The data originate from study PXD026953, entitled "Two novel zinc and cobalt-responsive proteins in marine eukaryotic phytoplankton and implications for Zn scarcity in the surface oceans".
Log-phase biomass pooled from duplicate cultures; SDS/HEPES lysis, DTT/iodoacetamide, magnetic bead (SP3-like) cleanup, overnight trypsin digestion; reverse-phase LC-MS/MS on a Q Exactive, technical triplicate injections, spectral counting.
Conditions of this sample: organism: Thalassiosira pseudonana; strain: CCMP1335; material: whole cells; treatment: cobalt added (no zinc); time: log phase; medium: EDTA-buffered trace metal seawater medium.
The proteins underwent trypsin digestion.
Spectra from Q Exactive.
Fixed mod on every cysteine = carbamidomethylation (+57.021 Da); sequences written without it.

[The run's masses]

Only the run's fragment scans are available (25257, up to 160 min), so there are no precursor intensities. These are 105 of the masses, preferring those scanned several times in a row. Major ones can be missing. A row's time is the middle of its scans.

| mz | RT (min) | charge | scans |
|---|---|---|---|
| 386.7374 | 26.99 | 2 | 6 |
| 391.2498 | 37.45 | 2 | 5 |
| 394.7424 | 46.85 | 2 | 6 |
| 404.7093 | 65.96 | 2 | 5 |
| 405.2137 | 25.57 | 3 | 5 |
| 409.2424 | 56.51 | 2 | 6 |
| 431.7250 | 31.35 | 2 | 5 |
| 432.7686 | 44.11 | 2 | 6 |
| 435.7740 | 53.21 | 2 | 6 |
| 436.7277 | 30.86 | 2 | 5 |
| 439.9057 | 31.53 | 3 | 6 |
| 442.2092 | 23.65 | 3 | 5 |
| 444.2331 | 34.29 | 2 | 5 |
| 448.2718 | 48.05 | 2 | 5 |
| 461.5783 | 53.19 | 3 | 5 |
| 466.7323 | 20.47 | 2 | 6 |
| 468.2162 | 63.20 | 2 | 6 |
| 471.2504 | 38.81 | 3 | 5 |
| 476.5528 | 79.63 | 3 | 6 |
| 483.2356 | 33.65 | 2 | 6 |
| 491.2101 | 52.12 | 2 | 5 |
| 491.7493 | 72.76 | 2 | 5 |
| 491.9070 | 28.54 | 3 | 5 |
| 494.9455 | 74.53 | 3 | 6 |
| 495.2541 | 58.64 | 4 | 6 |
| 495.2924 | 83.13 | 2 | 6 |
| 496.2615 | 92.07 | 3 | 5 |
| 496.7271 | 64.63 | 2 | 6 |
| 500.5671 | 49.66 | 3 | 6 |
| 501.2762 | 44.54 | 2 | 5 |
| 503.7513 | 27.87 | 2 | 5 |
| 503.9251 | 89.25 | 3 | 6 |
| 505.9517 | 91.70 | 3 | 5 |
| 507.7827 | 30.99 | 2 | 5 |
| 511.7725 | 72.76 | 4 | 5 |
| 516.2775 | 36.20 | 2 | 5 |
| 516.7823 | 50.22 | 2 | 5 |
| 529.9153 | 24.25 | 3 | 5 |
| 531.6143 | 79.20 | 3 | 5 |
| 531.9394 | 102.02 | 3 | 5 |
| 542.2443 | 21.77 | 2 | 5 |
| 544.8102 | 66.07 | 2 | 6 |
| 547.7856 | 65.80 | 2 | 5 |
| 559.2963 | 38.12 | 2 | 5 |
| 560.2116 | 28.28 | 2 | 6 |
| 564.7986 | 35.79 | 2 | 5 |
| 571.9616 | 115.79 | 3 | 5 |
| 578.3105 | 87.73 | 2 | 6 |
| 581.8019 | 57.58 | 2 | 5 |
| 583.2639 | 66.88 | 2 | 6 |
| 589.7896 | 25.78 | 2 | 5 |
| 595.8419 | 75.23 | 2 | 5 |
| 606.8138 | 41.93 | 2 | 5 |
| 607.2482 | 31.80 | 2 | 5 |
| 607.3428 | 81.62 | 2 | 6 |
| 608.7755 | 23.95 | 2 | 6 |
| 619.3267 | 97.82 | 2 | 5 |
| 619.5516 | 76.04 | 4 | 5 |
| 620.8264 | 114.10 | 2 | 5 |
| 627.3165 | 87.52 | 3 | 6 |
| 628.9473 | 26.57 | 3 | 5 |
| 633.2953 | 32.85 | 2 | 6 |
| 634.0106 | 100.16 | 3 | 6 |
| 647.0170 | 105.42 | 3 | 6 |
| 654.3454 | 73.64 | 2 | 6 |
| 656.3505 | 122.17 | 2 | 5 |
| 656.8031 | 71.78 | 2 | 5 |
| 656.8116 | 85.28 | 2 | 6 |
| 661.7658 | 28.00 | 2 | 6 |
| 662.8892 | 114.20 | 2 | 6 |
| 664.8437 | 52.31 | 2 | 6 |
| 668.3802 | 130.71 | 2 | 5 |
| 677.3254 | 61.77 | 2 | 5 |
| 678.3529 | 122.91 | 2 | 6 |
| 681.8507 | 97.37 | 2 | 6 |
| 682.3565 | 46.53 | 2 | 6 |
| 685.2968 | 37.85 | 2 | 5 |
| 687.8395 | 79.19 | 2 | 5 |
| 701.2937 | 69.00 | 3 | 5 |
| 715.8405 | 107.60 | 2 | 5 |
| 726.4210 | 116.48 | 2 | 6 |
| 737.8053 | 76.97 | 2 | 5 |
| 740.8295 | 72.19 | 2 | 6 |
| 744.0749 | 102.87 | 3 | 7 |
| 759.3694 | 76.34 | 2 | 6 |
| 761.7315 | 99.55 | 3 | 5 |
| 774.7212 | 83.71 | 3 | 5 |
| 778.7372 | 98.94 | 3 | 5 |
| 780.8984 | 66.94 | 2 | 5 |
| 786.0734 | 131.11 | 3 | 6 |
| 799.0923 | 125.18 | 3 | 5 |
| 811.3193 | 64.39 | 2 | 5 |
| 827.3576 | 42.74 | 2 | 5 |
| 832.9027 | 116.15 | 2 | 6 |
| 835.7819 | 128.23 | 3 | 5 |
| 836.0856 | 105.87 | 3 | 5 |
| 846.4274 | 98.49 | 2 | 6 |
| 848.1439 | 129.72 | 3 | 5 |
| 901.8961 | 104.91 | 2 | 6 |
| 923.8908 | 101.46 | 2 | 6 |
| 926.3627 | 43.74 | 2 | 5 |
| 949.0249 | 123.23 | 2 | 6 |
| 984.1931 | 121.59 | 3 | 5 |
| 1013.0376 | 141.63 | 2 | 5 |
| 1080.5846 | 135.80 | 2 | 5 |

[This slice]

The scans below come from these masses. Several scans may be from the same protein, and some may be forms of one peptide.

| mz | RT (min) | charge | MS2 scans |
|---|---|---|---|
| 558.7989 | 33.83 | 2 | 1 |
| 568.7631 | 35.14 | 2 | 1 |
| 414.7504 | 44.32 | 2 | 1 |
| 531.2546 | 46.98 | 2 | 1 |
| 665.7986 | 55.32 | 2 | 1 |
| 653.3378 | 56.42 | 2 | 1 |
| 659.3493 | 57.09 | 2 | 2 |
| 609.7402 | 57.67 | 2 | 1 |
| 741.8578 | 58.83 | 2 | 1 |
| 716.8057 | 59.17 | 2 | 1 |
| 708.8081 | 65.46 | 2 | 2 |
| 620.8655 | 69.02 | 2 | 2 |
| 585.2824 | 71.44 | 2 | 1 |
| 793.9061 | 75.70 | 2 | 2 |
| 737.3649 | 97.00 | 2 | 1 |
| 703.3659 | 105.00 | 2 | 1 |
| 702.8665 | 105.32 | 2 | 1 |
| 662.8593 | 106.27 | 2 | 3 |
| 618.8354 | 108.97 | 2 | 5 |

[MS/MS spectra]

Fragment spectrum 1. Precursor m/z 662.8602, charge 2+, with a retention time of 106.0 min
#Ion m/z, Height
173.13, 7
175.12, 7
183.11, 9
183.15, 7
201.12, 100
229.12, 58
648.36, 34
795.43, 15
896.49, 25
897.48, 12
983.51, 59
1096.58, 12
Top hit: DLLSTFSIATTR
ID confidence: 0.99
Lower-ranked matches: nothing close
Source protein: Amino acid transporter transmembrane domain-containing protein (THAPSDRAFT_20889, B8BRA6, Thalassiosira pseudonana)
Marked peaks:
201.12: a(2)
983.51: y(9)
229.12: b(2)
648.36: y(6)
896.49: y(8)
795.43: y(7)
1096.58: y(10)
175.12: y(1)

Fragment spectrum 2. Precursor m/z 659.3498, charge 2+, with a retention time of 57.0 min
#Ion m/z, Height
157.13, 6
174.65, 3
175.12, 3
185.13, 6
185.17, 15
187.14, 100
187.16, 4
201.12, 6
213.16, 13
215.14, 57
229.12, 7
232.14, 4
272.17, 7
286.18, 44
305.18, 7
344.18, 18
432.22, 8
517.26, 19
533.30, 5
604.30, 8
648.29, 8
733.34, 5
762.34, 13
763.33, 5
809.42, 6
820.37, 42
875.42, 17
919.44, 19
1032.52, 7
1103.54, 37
Top hit: TLALVSESPDGTK
ID confidence: 0.99
Lower-ranked matches: nothing close
Source protein: Uncharacterized protein (THAPSDRAFT_24738, B8CBW7, Thalassiosira pseudonana)
Marked peaks:
187.14: a(2)
215.14: b(2)
286.18: b(3)
820.37: y(8)
1103.54: y(11)
919.44: y(9)
517.26: y(5)
185.17: int LV-CO
213.16: int LV
604.30: y(6)
1032.52: y(10)
305.18: y(3)
157.13: int LA-CO
185.13: int LA
733.34: y(7)

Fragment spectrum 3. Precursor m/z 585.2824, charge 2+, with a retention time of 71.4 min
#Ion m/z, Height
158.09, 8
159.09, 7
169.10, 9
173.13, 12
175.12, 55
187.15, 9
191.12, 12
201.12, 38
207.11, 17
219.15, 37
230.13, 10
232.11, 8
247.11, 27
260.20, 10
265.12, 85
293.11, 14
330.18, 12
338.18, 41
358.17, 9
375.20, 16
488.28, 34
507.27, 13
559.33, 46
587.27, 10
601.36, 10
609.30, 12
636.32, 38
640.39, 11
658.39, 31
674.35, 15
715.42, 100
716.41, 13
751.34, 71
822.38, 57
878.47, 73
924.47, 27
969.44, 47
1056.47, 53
Top hit: ISFADENFAR
ID confidence: 0.99
Lower-ranked matches: nothing close
Source protein: Uncharacterized protein (THAPSDRAFT_22950, B8C4W0, Thalassiosira pseudonana)
Marked peaks:
751.34: y(6)
822.38: y(7)
175.12: y(1)
1056.47: y(9)
969.44: y(8)
201.12: b(2)
636.32: y(5)
507.27: y(4)
330.18: b(3)-H2O
173.13: a(2)
158.09: y(1)-NH3

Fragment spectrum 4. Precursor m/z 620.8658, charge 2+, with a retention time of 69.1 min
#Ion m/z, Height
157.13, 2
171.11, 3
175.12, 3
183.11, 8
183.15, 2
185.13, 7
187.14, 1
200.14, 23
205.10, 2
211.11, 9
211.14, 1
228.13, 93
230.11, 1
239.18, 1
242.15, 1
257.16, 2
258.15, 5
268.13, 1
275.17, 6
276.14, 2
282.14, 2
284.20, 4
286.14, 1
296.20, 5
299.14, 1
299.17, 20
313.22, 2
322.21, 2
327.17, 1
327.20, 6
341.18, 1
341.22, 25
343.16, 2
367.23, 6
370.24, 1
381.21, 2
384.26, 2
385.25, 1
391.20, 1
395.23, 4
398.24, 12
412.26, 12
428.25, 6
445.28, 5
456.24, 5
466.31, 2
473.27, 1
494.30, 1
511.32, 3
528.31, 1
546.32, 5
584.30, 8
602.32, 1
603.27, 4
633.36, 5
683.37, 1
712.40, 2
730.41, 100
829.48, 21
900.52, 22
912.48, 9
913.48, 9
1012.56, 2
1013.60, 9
Top hit: INIAVPSTGLQK
ID confidence: 0.99
Lower-ranked matches: nothing close
Source protein: 40S ribosomal protein S6 (RS6, B8CCL8, Thalassiosira pseudonana)
Marked peaks:
730.41: y(7)
228.13: b(2)
341.22: b(3)
200.14: a(2)
900.52: y(9)
829.48: y(8)
299.17: int NIA
398.24: int NIAV
412.26: b(4)
1013.60: y(10)
211.11: b(2)-NH3
584.30: int PSTGLQ
185.13: int IA
428.25: y(4)-NH3
275.17: y(2)
456.24: int PSTGL
633.36: y(6)
546.32: y(5)
445.28: y(4)
258.15: y(2)-NH3
395.23: b(4)-NH3
284.20: int IAV
511.32: b(5)
171.11: int AV
313.22: a(3)
712.40: y(7)-H2O
257.16: y(2)-H2O
343.16: int PSTG
384.26: a(4)
157.13: int IA-CO
268.13: int PST-H2O
528.31: y(5)-H2O
494.30: b(5)-NH3
242.15: int LQ
370.24: y(3)-H2O
286.14: int PST

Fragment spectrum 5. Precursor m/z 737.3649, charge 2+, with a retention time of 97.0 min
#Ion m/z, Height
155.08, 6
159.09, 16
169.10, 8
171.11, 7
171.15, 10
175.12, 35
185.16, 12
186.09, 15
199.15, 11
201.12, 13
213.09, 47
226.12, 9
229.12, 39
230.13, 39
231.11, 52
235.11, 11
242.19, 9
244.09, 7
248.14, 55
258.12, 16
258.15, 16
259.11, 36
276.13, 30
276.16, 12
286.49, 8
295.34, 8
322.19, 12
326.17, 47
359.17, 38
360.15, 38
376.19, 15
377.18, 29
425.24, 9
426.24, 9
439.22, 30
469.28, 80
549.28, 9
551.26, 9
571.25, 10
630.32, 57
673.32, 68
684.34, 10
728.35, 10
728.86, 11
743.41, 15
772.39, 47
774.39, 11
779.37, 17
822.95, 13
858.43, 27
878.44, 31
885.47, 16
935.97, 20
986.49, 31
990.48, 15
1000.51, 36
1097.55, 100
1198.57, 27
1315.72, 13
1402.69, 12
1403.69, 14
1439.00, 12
Top hit: QFTPDLVSFYEK
ID confidence: 0.99
Lower-ranked matches: nothing close
Source protein: Thioredoxin-like fold domain-containing protein (THAPSDRAFT_19465, B8C4N4, Thalassiosira pseudonana)
Marked peaks:
1097.55: y(9)
673.32: y(5)
248.14: a(2)
213.09: int PD
326.17: int PDL
772.39: y(6)
229.12: int DL
360.15: b(3)-NH3
359.17: b(3)-H2O
1000.51: y(8)
259.11: b(2)-NH3
439.22: y(3)
276.13: b(2)
377.18: b(3)
1198.57: b(10)
258.12: b(2)-H2O
258.15: y(2)-H2O
885.47: y(7)
201.12: int DL-CO
276.16: y(2)
235.11: int SF
728.86: precursor-NH3²⁺
728.35: precursor-H2O²⁺
684.34: b(6)-H2O
571.25: b(5)-H2O
549.28: y(9)²⁺
425.24: int PDLV

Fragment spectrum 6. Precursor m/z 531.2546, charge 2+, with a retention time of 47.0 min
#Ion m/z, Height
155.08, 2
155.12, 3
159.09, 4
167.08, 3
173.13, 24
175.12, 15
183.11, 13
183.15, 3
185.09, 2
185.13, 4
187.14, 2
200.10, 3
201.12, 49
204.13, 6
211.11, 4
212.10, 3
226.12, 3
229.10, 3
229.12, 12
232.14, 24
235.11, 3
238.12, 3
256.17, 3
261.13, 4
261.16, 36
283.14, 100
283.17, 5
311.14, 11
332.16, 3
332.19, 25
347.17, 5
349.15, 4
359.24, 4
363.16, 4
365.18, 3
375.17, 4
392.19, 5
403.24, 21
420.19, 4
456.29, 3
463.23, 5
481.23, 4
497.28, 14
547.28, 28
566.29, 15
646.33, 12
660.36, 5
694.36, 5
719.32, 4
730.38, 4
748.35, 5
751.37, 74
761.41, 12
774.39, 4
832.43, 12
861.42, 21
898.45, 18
Top hit: YFGGAYAAGGK
ID confidence: 0.99
Lower-ranked matches: nothing close
Source protein: Amino acid transporter transmembrane domain-containing protein (THAPSDRAFT_20889, B8BRA6, Thalassiosira pseudonana)
Marked peaks:
283.14: a(2)
751.37: y(9)
261.16: y(3)
332.19: y(4)
403.24: y(5)
898.45: y(10)
566.29: y(6)
311.14: b(2)
204.13: y(2)
694.36: y(8)
349.15: int GGAY
363.16: int GAYA
235.11: int AY
200.10: int AAG

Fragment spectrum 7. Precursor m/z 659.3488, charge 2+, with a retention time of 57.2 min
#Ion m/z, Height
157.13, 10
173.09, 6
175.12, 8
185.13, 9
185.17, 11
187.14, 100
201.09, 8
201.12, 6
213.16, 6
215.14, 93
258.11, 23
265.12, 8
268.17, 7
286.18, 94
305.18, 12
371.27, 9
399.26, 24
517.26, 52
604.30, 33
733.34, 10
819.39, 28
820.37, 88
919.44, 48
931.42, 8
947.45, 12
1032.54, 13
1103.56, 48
Same precursor as scan 2 and at about the same time. Recurring here: scan 2's y(3), y(5), y(6), y(7), y(8), y(9), y(10) and y(11).
Top hit: TLALVSESPDGTK
ID confidence: 0.99
Lower-ranked matches: nothing close
Source protein: Uncharacterized protein (THAPSDRAFT_24738, B8CBW7, Thalassiosira pseudonana)
Marked peaks:
187.14: a(2)
286.18: b(3)
215.14: b(2)
820.37: y(8)
517.26: y(5)
919.44: y(9)
1103.56: y(11)
604.30: y(6)
399.26: b(4)
1032.54: y(10)
305.18: y(3)
185.17: int LV-CO
733.34: y(7)
157.13: int LA-CO
371.27: a(4)
185.13: int LA
268.17: b(3)-H2O
213.16: int LV

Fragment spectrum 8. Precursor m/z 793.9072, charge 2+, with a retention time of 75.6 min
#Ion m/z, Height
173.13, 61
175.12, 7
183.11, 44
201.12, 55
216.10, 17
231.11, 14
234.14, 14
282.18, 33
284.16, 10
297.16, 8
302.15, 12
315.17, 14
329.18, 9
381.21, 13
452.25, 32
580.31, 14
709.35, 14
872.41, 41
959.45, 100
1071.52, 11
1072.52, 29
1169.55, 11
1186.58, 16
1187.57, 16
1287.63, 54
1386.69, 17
Top hit: VTVTNLSYEQAFSK
ID confidence: 0.99
Lower-ranked matches: nothing close
Source protein: Spondin domain-containing protein (THAPSDRAFT_22220, B8BZ53, Thalassiosira pseudonana)
Marked peaks:
959.45: y(8)
173.13: a(2)
201.12: b(2)
1287.63: y(11)
183.11: b(2)-H2O
872.41: y(7)
282.18: b(3)-H2O
452.25: y(4)
1072.52: y(9)
1386.69: y(12)
216.10: int TN
1186.58: y(10)
580.31: y(5)
234.14: y(2)
315.17: int VTN
709.35: y(6)
381.21: y(3)
1169.55: y(10)-NH3
329.18: int TNL
297.16: int VTN-H2O

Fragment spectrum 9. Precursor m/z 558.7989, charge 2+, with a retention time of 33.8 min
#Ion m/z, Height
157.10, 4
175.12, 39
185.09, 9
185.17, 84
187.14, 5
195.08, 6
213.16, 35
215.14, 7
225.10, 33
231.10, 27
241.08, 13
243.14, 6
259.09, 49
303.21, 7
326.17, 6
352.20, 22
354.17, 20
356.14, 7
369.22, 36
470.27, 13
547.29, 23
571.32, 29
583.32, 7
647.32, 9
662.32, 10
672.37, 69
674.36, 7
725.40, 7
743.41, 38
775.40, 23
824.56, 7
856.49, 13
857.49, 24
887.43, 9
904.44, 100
Top hit: VIEIDDEKR
ID confidence: 0.99
Lower-ranked matches: nothing close
Source protein: 40S ribosomal protein S6 (RS6, B8CCL8, Thalassiosira pseudonana)
Marked peaks:
904.44: y(7)
185.17: a(2)
175.12: y(1)
213.16: b(2)
775.40: y(6)
547.29: y(4)
662.32: y(5)
303.21: y(2)
215.14: int IE-CO
243.14: int IE

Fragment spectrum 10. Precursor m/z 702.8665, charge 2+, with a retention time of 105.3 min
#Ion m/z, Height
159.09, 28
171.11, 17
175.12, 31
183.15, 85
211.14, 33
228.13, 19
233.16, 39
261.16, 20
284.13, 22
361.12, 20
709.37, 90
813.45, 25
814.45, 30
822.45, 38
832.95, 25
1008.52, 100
Top hit: DAPIWLLNGYSR
ID confidence: 0.90
Lower-ranked matches: nothing close
Source protein: Uncharacterized protein (THAPSDRAFT_24738, B8CBW7, Thalassiosira pseudonana)
Marked peaks:
1008.52: y(8)
709.37: y(6)
183.15: int PI-CO
822.45: y(7)
211.14: int PI
175.12: y(1)
159.09: imm(W)
284.13: b(3)
228.13: int LN

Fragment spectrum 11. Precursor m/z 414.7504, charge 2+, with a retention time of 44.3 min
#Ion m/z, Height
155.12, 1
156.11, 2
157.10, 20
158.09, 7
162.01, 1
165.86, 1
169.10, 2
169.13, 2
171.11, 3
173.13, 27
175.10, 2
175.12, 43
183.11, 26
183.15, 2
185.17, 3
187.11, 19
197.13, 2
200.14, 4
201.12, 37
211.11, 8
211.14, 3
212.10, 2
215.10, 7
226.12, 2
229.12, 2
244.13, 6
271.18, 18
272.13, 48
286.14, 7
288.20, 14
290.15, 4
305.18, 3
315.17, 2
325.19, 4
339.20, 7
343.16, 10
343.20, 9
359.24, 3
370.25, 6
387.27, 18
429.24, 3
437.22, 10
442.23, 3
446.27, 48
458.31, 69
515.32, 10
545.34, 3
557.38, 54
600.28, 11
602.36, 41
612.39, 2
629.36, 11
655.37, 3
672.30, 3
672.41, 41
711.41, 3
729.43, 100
Top hit: VGDVAVIR
ID confidence: 0.99
Lower-ranked matches: nothing close
Source protein: purine-nucleoside phosphorylase (PNP1, B8C8W1, Thalassiosira pseudonana)
Marked peaks:
729.43: y(7)
458.31: y(4)
557.38: y(5)
272.13: b(3)
175.12: y(1)
672.41: y(6)
157.10: b(2)
187.11: int DV-CO
387.27: y(3)
271.18: y(2)-NH3
288.20: y(2)
343.16: int GDVA
215.10: int DV
286.14: int DVA
158.09: y(1)-NH3
244.13: a(3)
370.25: y(3)-NH3
442.23: b(5)
171.11: int VA
655.37: y(6)-NH3
711.41: y(7)-H2O

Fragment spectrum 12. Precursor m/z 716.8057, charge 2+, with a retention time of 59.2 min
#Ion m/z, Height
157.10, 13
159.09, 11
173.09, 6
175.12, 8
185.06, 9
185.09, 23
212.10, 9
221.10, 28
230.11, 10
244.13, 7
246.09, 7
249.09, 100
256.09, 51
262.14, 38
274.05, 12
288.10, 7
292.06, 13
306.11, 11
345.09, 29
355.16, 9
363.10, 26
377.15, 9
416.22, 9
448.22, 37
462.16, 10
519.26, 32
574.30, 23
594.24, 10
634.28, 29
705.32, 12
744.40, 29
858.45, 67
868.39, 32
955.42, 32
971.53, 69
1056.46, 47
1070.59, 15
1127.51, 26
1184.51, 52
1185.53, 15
Top hit: M(ox)TGATSYADAWDK
ID confidence: 0.99
Lower-ranked matches: nothing close
Source protein: Amino acid transporter transmembrane domain-containing protein (THAPSDRAFT_20889, B8BRA6, Thalassiosira pseudonana)
Marked peaks:
249.09: b(2)
1184.51: y(11)
1056.46: y(9)
262.14: y(2)
448.22: y(3)
955.42: y(8)
519.26: y(4)
868.39: y(7)
634.28: y(5)
221.10: a(2)
1127.51: y(10)
185.09: b(2)-CH4SO
705.32: y(6)
306.11: b(3)
159.09: imm(W)
230.11: int TGA
377.15: b(4)
212.10: int TGA-H2O
288.10: b(3)-H2O
244.13: y(2)-H2O
173.09: int AT

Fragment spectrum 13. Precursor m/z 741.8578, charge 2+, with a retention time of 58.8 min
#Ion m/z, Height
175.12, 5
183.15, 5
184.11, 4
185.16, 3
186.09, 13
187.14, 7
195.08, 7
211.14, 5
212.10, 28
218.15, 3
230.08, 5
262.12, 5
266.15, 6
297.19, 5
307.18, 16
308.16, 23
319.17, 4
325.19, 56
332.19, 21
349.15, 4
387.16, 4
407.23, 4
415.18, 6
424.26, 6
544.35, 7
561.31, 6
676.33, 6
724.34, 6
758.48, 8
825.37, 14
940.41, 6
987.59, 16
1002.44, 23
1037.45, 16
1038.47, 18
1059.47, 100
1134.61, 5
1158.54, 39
Top hit: NPLVGPNDDELGSR
ID confidence: 0.90
Lower-ranked matches: nothing close
Source protein: purine-nucleoside phosphorylase (PNP1, B8C8W1, Thalassiosira pseudonana)
Marked peaks:
1059.47: y(10)
325.19: b(3)
1158.54: y(11)
212.10: b(2)
308.16: b(3)-NH3
1002.44: y(9)
307.18: b(3)-H2O
195.08: b(2)-NH3
424.26: b(4)
676.33: y(6)
561.31: y(5)
415.18: int DELG
211.14: int PL
297.19: a(3)
183.15: int PL-CO
175.12: y(1)
407.23: b(4)-NH3
184.11: a(2)
319.17: y(3)

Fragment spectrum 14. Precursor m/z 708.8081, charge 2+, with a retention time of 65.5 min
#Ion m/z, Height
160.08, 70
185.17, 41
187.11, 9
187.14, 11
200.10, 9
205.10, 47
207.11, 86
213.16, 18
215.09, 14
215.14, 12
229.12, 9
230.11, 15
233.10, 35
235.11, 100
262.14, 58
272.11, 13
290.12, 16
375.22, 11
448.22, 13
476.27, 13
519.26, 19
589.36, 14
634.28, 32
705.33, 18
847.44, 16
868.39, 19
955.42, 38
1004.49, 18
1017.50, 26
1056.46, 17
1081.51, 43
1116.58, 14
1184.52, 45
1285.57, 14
Compared with scan 12, the neutral mass is about 16.00 Da lighter. Recurring here: that scan's y(3), y(4), y(5), y(6), y(7), y(8), y(9) and y(11). Moved by the same mass: scan 12's b(2) to 233.10, b(3) to 290.12.
Top hit: MTGATSYADAWDK
ID confidence: 0.99
Lower-ranked matches: nothing close
Source protein: Amino acid transporter transmembrane domain-containing protein (THAPSDRAFT_20889, B8BRA6, Thalassiosira pseudonana)
Marked peaks:
235.11: int YA
207.11: int YA-CO
262.14: y(2)
205.10: a(2)
1184.52: y(11)
955.42: y(8)
233.10: b(2)
634.28: y(5)
868.39: y(7)
519.26: y(4)
705.33: y(6)
1056.46: y(9)
290.12: b(3)
230.11: int TGA
215.09: b(2)-H2O
1285.57: y(12)
272.11: b(3)-H2O
448.22: y(3)

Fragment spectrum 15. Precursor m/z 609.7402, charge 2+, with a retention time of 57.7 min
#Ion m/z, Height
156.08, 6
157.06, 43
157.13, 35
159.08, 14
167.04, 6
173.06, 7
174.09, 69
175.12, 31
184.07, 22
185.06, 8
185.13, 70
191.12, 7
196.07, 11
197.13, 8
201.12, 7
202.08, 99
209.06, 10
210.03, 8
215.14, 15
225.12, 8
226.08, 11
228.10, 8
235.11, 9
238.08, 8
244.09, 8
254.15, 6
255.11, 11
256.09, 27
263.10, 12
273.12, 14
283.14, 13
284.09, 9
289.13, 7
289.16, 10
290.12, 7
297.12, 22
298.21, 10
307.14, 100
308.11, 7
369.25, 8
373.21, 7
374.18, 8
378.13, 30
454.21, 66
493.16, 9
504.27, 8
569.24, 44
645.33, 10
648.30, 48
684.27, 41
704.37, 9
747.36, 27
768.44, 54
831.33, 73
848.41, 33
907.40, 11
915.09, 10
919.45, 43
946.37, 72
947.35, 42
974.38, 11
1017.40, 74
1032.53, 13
Top hit: NSADFDDFCK
ID confidence: 0.99
Lower-ranked matches: nothing close
Source protein: Spondin domain-containing protein (THAPSDRAFT_22220, B8BZ53, Thalassiosira pseudonana)
Marked peaks:
307.14: y(2)
202.08: b(2)
1017.40: y(8)
831.33: y(6)
946.37: y(7)
174.09: a(2)
454.21: y(3)
569.24: y(4)
684.27: y(5)
378.13: int DFD
256.09: b(3)-NH3
184.07: b(2)-H2O
273.12: b(3)
159.08: int SA
263.10: int DF
255.11: b(3)-H2O
493.16: int DFDD
235.11: int DF-CO
185.06: b(2)-NH3
290.12: y(2)-NH3
289.13: y(2)-H2O
308.11: int FC

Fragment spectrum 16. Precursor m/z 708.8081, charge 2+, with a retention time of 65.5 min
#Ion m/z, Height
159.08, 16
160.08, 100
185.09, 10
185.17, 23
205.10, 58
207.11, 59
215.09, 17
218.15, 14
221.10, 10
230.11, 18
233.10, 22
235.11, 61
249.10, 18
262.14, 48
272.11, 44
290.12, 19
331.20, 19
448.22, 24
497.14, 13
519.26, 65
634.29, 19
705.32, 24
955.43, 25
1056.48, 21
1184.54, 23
Same precursor as scan 14 and at about the same time. Recurring here: that scan's y(2), y(3), y(4), y(5), y(6), y(8), y(9) and y(11).
Top hit: MTGATSYADAWDK
ID confidence: 0.99
Lower-ranked matches: nothing close
Source protein: Amino acid transporter transmembrane domain-containing protein (THAPSDRAFT_20889, B8BRA6, Thalassiosira pseudonana)
Marked peaks:
519.26: y(4)
235.11: int YA
207.11: int YA-CO
205.10: a(2)
262.14: y(2)
272.11: b(3)-H2O
955.43: y(8)
448.22: y(3)
705.32: y(6)
1184.54: y(11)
233.10: b(2)
1056.48: y(9)
290.12: b(3)
634.29: y(5)
230.11: int TGA
215.09: b(2)-H2O
159.08: int TG

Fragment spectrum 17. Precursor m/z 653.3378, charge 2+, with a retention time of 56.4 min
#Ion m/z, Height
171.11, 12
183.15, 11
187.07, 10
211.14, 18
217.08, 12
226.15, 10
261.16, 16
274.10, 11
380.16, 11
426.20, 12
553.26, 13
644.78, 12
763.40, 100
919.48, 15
Top hit: IGSEGVPLYENK
ID confidence: 0.90
Lower-ranked matches: nothing close
Source protein: Uncharacterized protein (THAPSDRAFT_21947, B8BYW4, Thalassiosira pseudonana)
Marked peaks:
763.40: y(6)
211.14: int PL
261.16: y(2)
919.48: y(8)
553.26: y(4)
171.11: b(2)
217.08: int SE
426.20: b(5)-H2O
183.15: int PL-CO
274.10: int GSE
187.07: int EG

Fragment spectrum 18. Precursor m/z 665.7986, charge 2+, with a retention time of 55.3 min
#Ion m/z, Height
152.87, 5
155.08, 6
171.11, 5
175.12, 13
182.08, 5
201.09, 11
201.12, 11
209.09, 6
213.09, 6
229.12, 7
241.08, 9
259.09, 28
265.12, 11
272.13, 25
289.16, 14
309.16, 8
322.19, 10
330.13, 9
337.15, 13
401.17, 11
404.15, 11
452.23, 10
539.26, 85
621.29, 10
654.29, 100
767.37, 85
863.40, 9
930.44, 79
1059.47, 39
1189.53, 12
Top hit: AAEEYLDSYGGR
ID confidence: 0.99
Lower-ranked matches: nothing close
Source protein: Glycerol-3-phosphate dehydrogenase, mitochondrial (THAPSDRAFT_41505, B8C6M7, Thalassiosira pseudonana)
Marked peaks:
654.29: y(6)
767.37: y(7)
539.26: y(5)
930.44: y(8)
1059.47: y(9)
259.09: int EE
272.13: b(3)
289.16: y(3)
175.12: y(1)
201.09: int AE
401.17: b(4)
201.12: int LD-CO
452.23: y(4)
241.08: int EE-H2O
330.13: int AEE
229.12: int LD

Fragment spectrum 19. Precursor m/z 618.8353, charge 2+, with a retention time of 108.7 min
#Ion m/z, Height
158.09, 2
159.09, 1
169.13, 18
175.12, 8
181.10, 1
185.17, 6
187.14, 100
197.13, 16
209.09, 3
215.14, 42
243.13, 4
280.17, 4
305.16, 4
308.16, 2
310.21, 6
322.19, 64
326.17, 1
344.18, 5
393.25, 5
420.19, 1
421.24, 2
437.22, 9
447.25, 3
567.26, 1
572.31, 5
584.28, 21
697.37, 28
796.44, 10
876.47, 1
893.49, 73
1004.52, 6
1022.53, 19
Top hit: TLEPVIFDFR
ID confidence: 0.99
Lower-ranked matches: nothing close
Source protein: Spondin domain-containing protein (THAPSDRAFT_22220, B8BZ53, Thalassiosira pseudonana)
Marked peaks:
187.14: a(2)
893.49: y(7)
322.19: y(2)
215.14: b(2)
697.37: y(5)
584.28: y(4)
1022.53: y(8)
197.13: b(2)-H2O
796.44: y(6)
437.22: y(3)
175.12: y(1)
310.21: int PVI
1004.52: y(8)-H2O
344.18: b(3)
572.31: int PVIFD
305.16: y(2)-NH3
243.13: int LE
447.25: y(7)²⁺
158.09: y(1)-NH3
326.17: b(3)-H2O
420.19: y(3)-NH3
567.26: y(4)-NH3
876.47: y(7)-NH3

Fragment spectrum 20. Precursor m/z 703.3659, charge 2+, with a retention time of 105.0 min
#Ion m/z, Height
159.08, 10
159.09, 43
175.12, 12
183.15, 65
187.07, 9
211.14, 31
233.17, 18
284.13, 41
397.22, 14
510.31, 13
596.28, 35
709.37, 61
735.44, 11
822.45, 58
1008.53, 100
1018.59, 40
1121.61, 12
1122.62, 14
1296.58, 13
Top hit: DAPIWLLNGYSR as its M+1 isotope
ID confidence: 0.99
Lower-ranked matches: nothing close
Source protein: Uncharacterized protein (THAPSDRAFT_24738, B8CBW7, Thalassiosira pseudonana)
Marked peaks:
1008.53: y(8)
183.15: int PI-CO
709.37: y(6)
822.45: y(7)
159.09: imm(W)
284.13: b(3)
596.28: y(5)
211.14: int PI
1122.62: y(9)+i
510.31: int PIWL
1121.61: y(9)
175.12: y(1)
159.08: a(2)
187.07: b(2)

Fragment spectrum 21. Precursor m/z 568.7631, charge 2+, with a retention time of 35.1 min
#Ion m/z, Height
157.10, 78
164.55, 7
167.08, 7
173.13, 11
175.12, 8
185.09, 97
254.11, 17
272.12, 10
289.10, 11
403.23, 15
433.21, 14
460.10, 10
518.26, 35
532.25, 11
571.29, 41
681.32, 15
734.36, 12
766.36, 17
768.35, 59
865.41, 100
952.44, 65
Top hit: SPSPSYDVER
ID confidence: 0.99
Lower-ranked matches: nothing close
Source protein: PA14 domain-containing protein (THAPSDRAFT_24818, B8CCA3, Thalassiosira pseudonana)
Marked peaks:
865.41: y(7)
185.09: b(2)
157.10: a(2)
952.44: y(8)
768.35: y(6)
518.26: y(4)
254.11: b(3)-H2O
681.32: y(5)
403.23: y(3)
433.21: y(7)²⁺
272.12: b(3)
175.12: y(1)
167.08: b(2)-H2O

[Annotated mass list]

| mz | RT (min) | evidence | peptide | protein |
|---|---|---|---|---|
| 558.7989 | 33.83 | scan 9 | VIEIDDEKR | RS6 |
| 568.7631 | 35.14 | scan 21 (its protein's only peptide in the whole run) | SPSPSYDVER | PA14 domain-containing protein (B8CCA3) (rests on one peptide) |
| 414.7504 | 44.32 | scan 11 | VGDVAVIR | PNP1 |
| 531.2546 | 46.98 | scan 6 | YFGGAYAAGGK | Amino acid transporter transmembrane domain-containing protein (B8BRA6) |
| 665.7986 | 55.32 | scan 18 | AAEEYLDSYGGR | Glycerol-3-phosphate dehydrogenase, mitochondrial (B8C6M7) |
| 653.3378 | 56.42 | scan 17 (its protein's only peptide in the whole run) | IGSEGVPLYENK | Uncharacterized protein (B8BYW4) (rests on one peptide) |
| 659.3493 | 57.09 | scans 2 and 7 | TLALVSESPDGTK | Uncharacterized protein (B8CBW7) |
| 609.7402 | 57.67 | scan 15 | NSADFDDFCK | Spondin domain-containing protein (B8BZ53) |
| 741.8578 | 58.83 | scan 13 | NPLVGPNDDELGSR | PNP1 |
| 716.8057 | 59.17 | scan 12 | M(ox)TGATSYADAWDK | Amino acid transporter transmembrane domain-containing protein (B8BRA6) |
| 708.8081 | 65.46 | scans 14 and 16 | MTGATSYADAWDK | Amino acid transporter transmembrane domain-containing protein (B8BRA6) |
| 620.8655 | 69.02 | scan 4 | INIAVPSTGLQK | RS6 |
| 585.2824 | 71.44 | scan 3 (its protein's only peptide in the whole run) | ISFADENFAR | Uncharacterized protein (B8C4W0) (rests on one peptide) |
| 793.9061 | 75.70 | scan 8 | VTVTNLSYEQAFSK | Spondin domain-containing protein (B8BZ53) |
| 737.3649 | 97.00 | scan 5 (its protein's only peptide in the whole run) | QFTPDLVSFYEK | Thioredoxin-like fold domain-containing protein (B8C4N4) (rests on one peptide) |
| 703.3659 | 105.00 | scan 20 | DAPIWLLNGYSR as its M+1 isotope | Uncharacterized protein (B8CBW7) |
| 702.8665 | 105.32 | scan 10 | DAPIWLLNGYSR | Uncharacterized protein (B8CBW7) |
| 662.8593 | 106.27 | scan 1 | DLLSTFSIATTR | Amino acid transporter transmembrane domain-containing protein (B8BRA6) |
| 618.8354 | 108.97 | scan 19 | TLEPVIFDFR | Spondin domain-containing protein (B8BZ53) |

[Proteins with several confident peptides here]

- Scans 1, 6, 12, 14 and 16: 3 peptides of Amino acid transporter transmembrane domain-containing protein (THAPSDRAFT_20889, B8BRA6, Thalassiosira pseudonana). These scans cover residues 150-162, 197-208 and 254-264 of its 501 residues.
- Scans 2, 7, 10 and 20: 2 peptides of Uncharacterized protein (THAPSDRAFT_24738, B8CBW7, Thalassiosira pseudonana). These scans cover residues 241-252 and 365-377 of its 473 residues.
- Scans 4 and 9: 2 peptides of 40S ribosomal protein S6 (RS6, B8CCL8, Thalassiosira pseudonana). These scans cover residues 3-23 of its 243 residues.
- Scans 8, 15 and 19: 3 peptides of Spondin domain-containing protein (THAPSDRAFT_22220, B8BZ53, Thalassiosira pseudonana). These scans cover residues 193-206, 465-474 and 489-498 of its 508 residues.
- Scans 11 and 13: 2 peptides of purine-nucleoside phosphorylase (PNP1, B8C8W1, Thalassiosira pseudonana). These scans cover residues 83-90 and 102-115 of its 241 residues.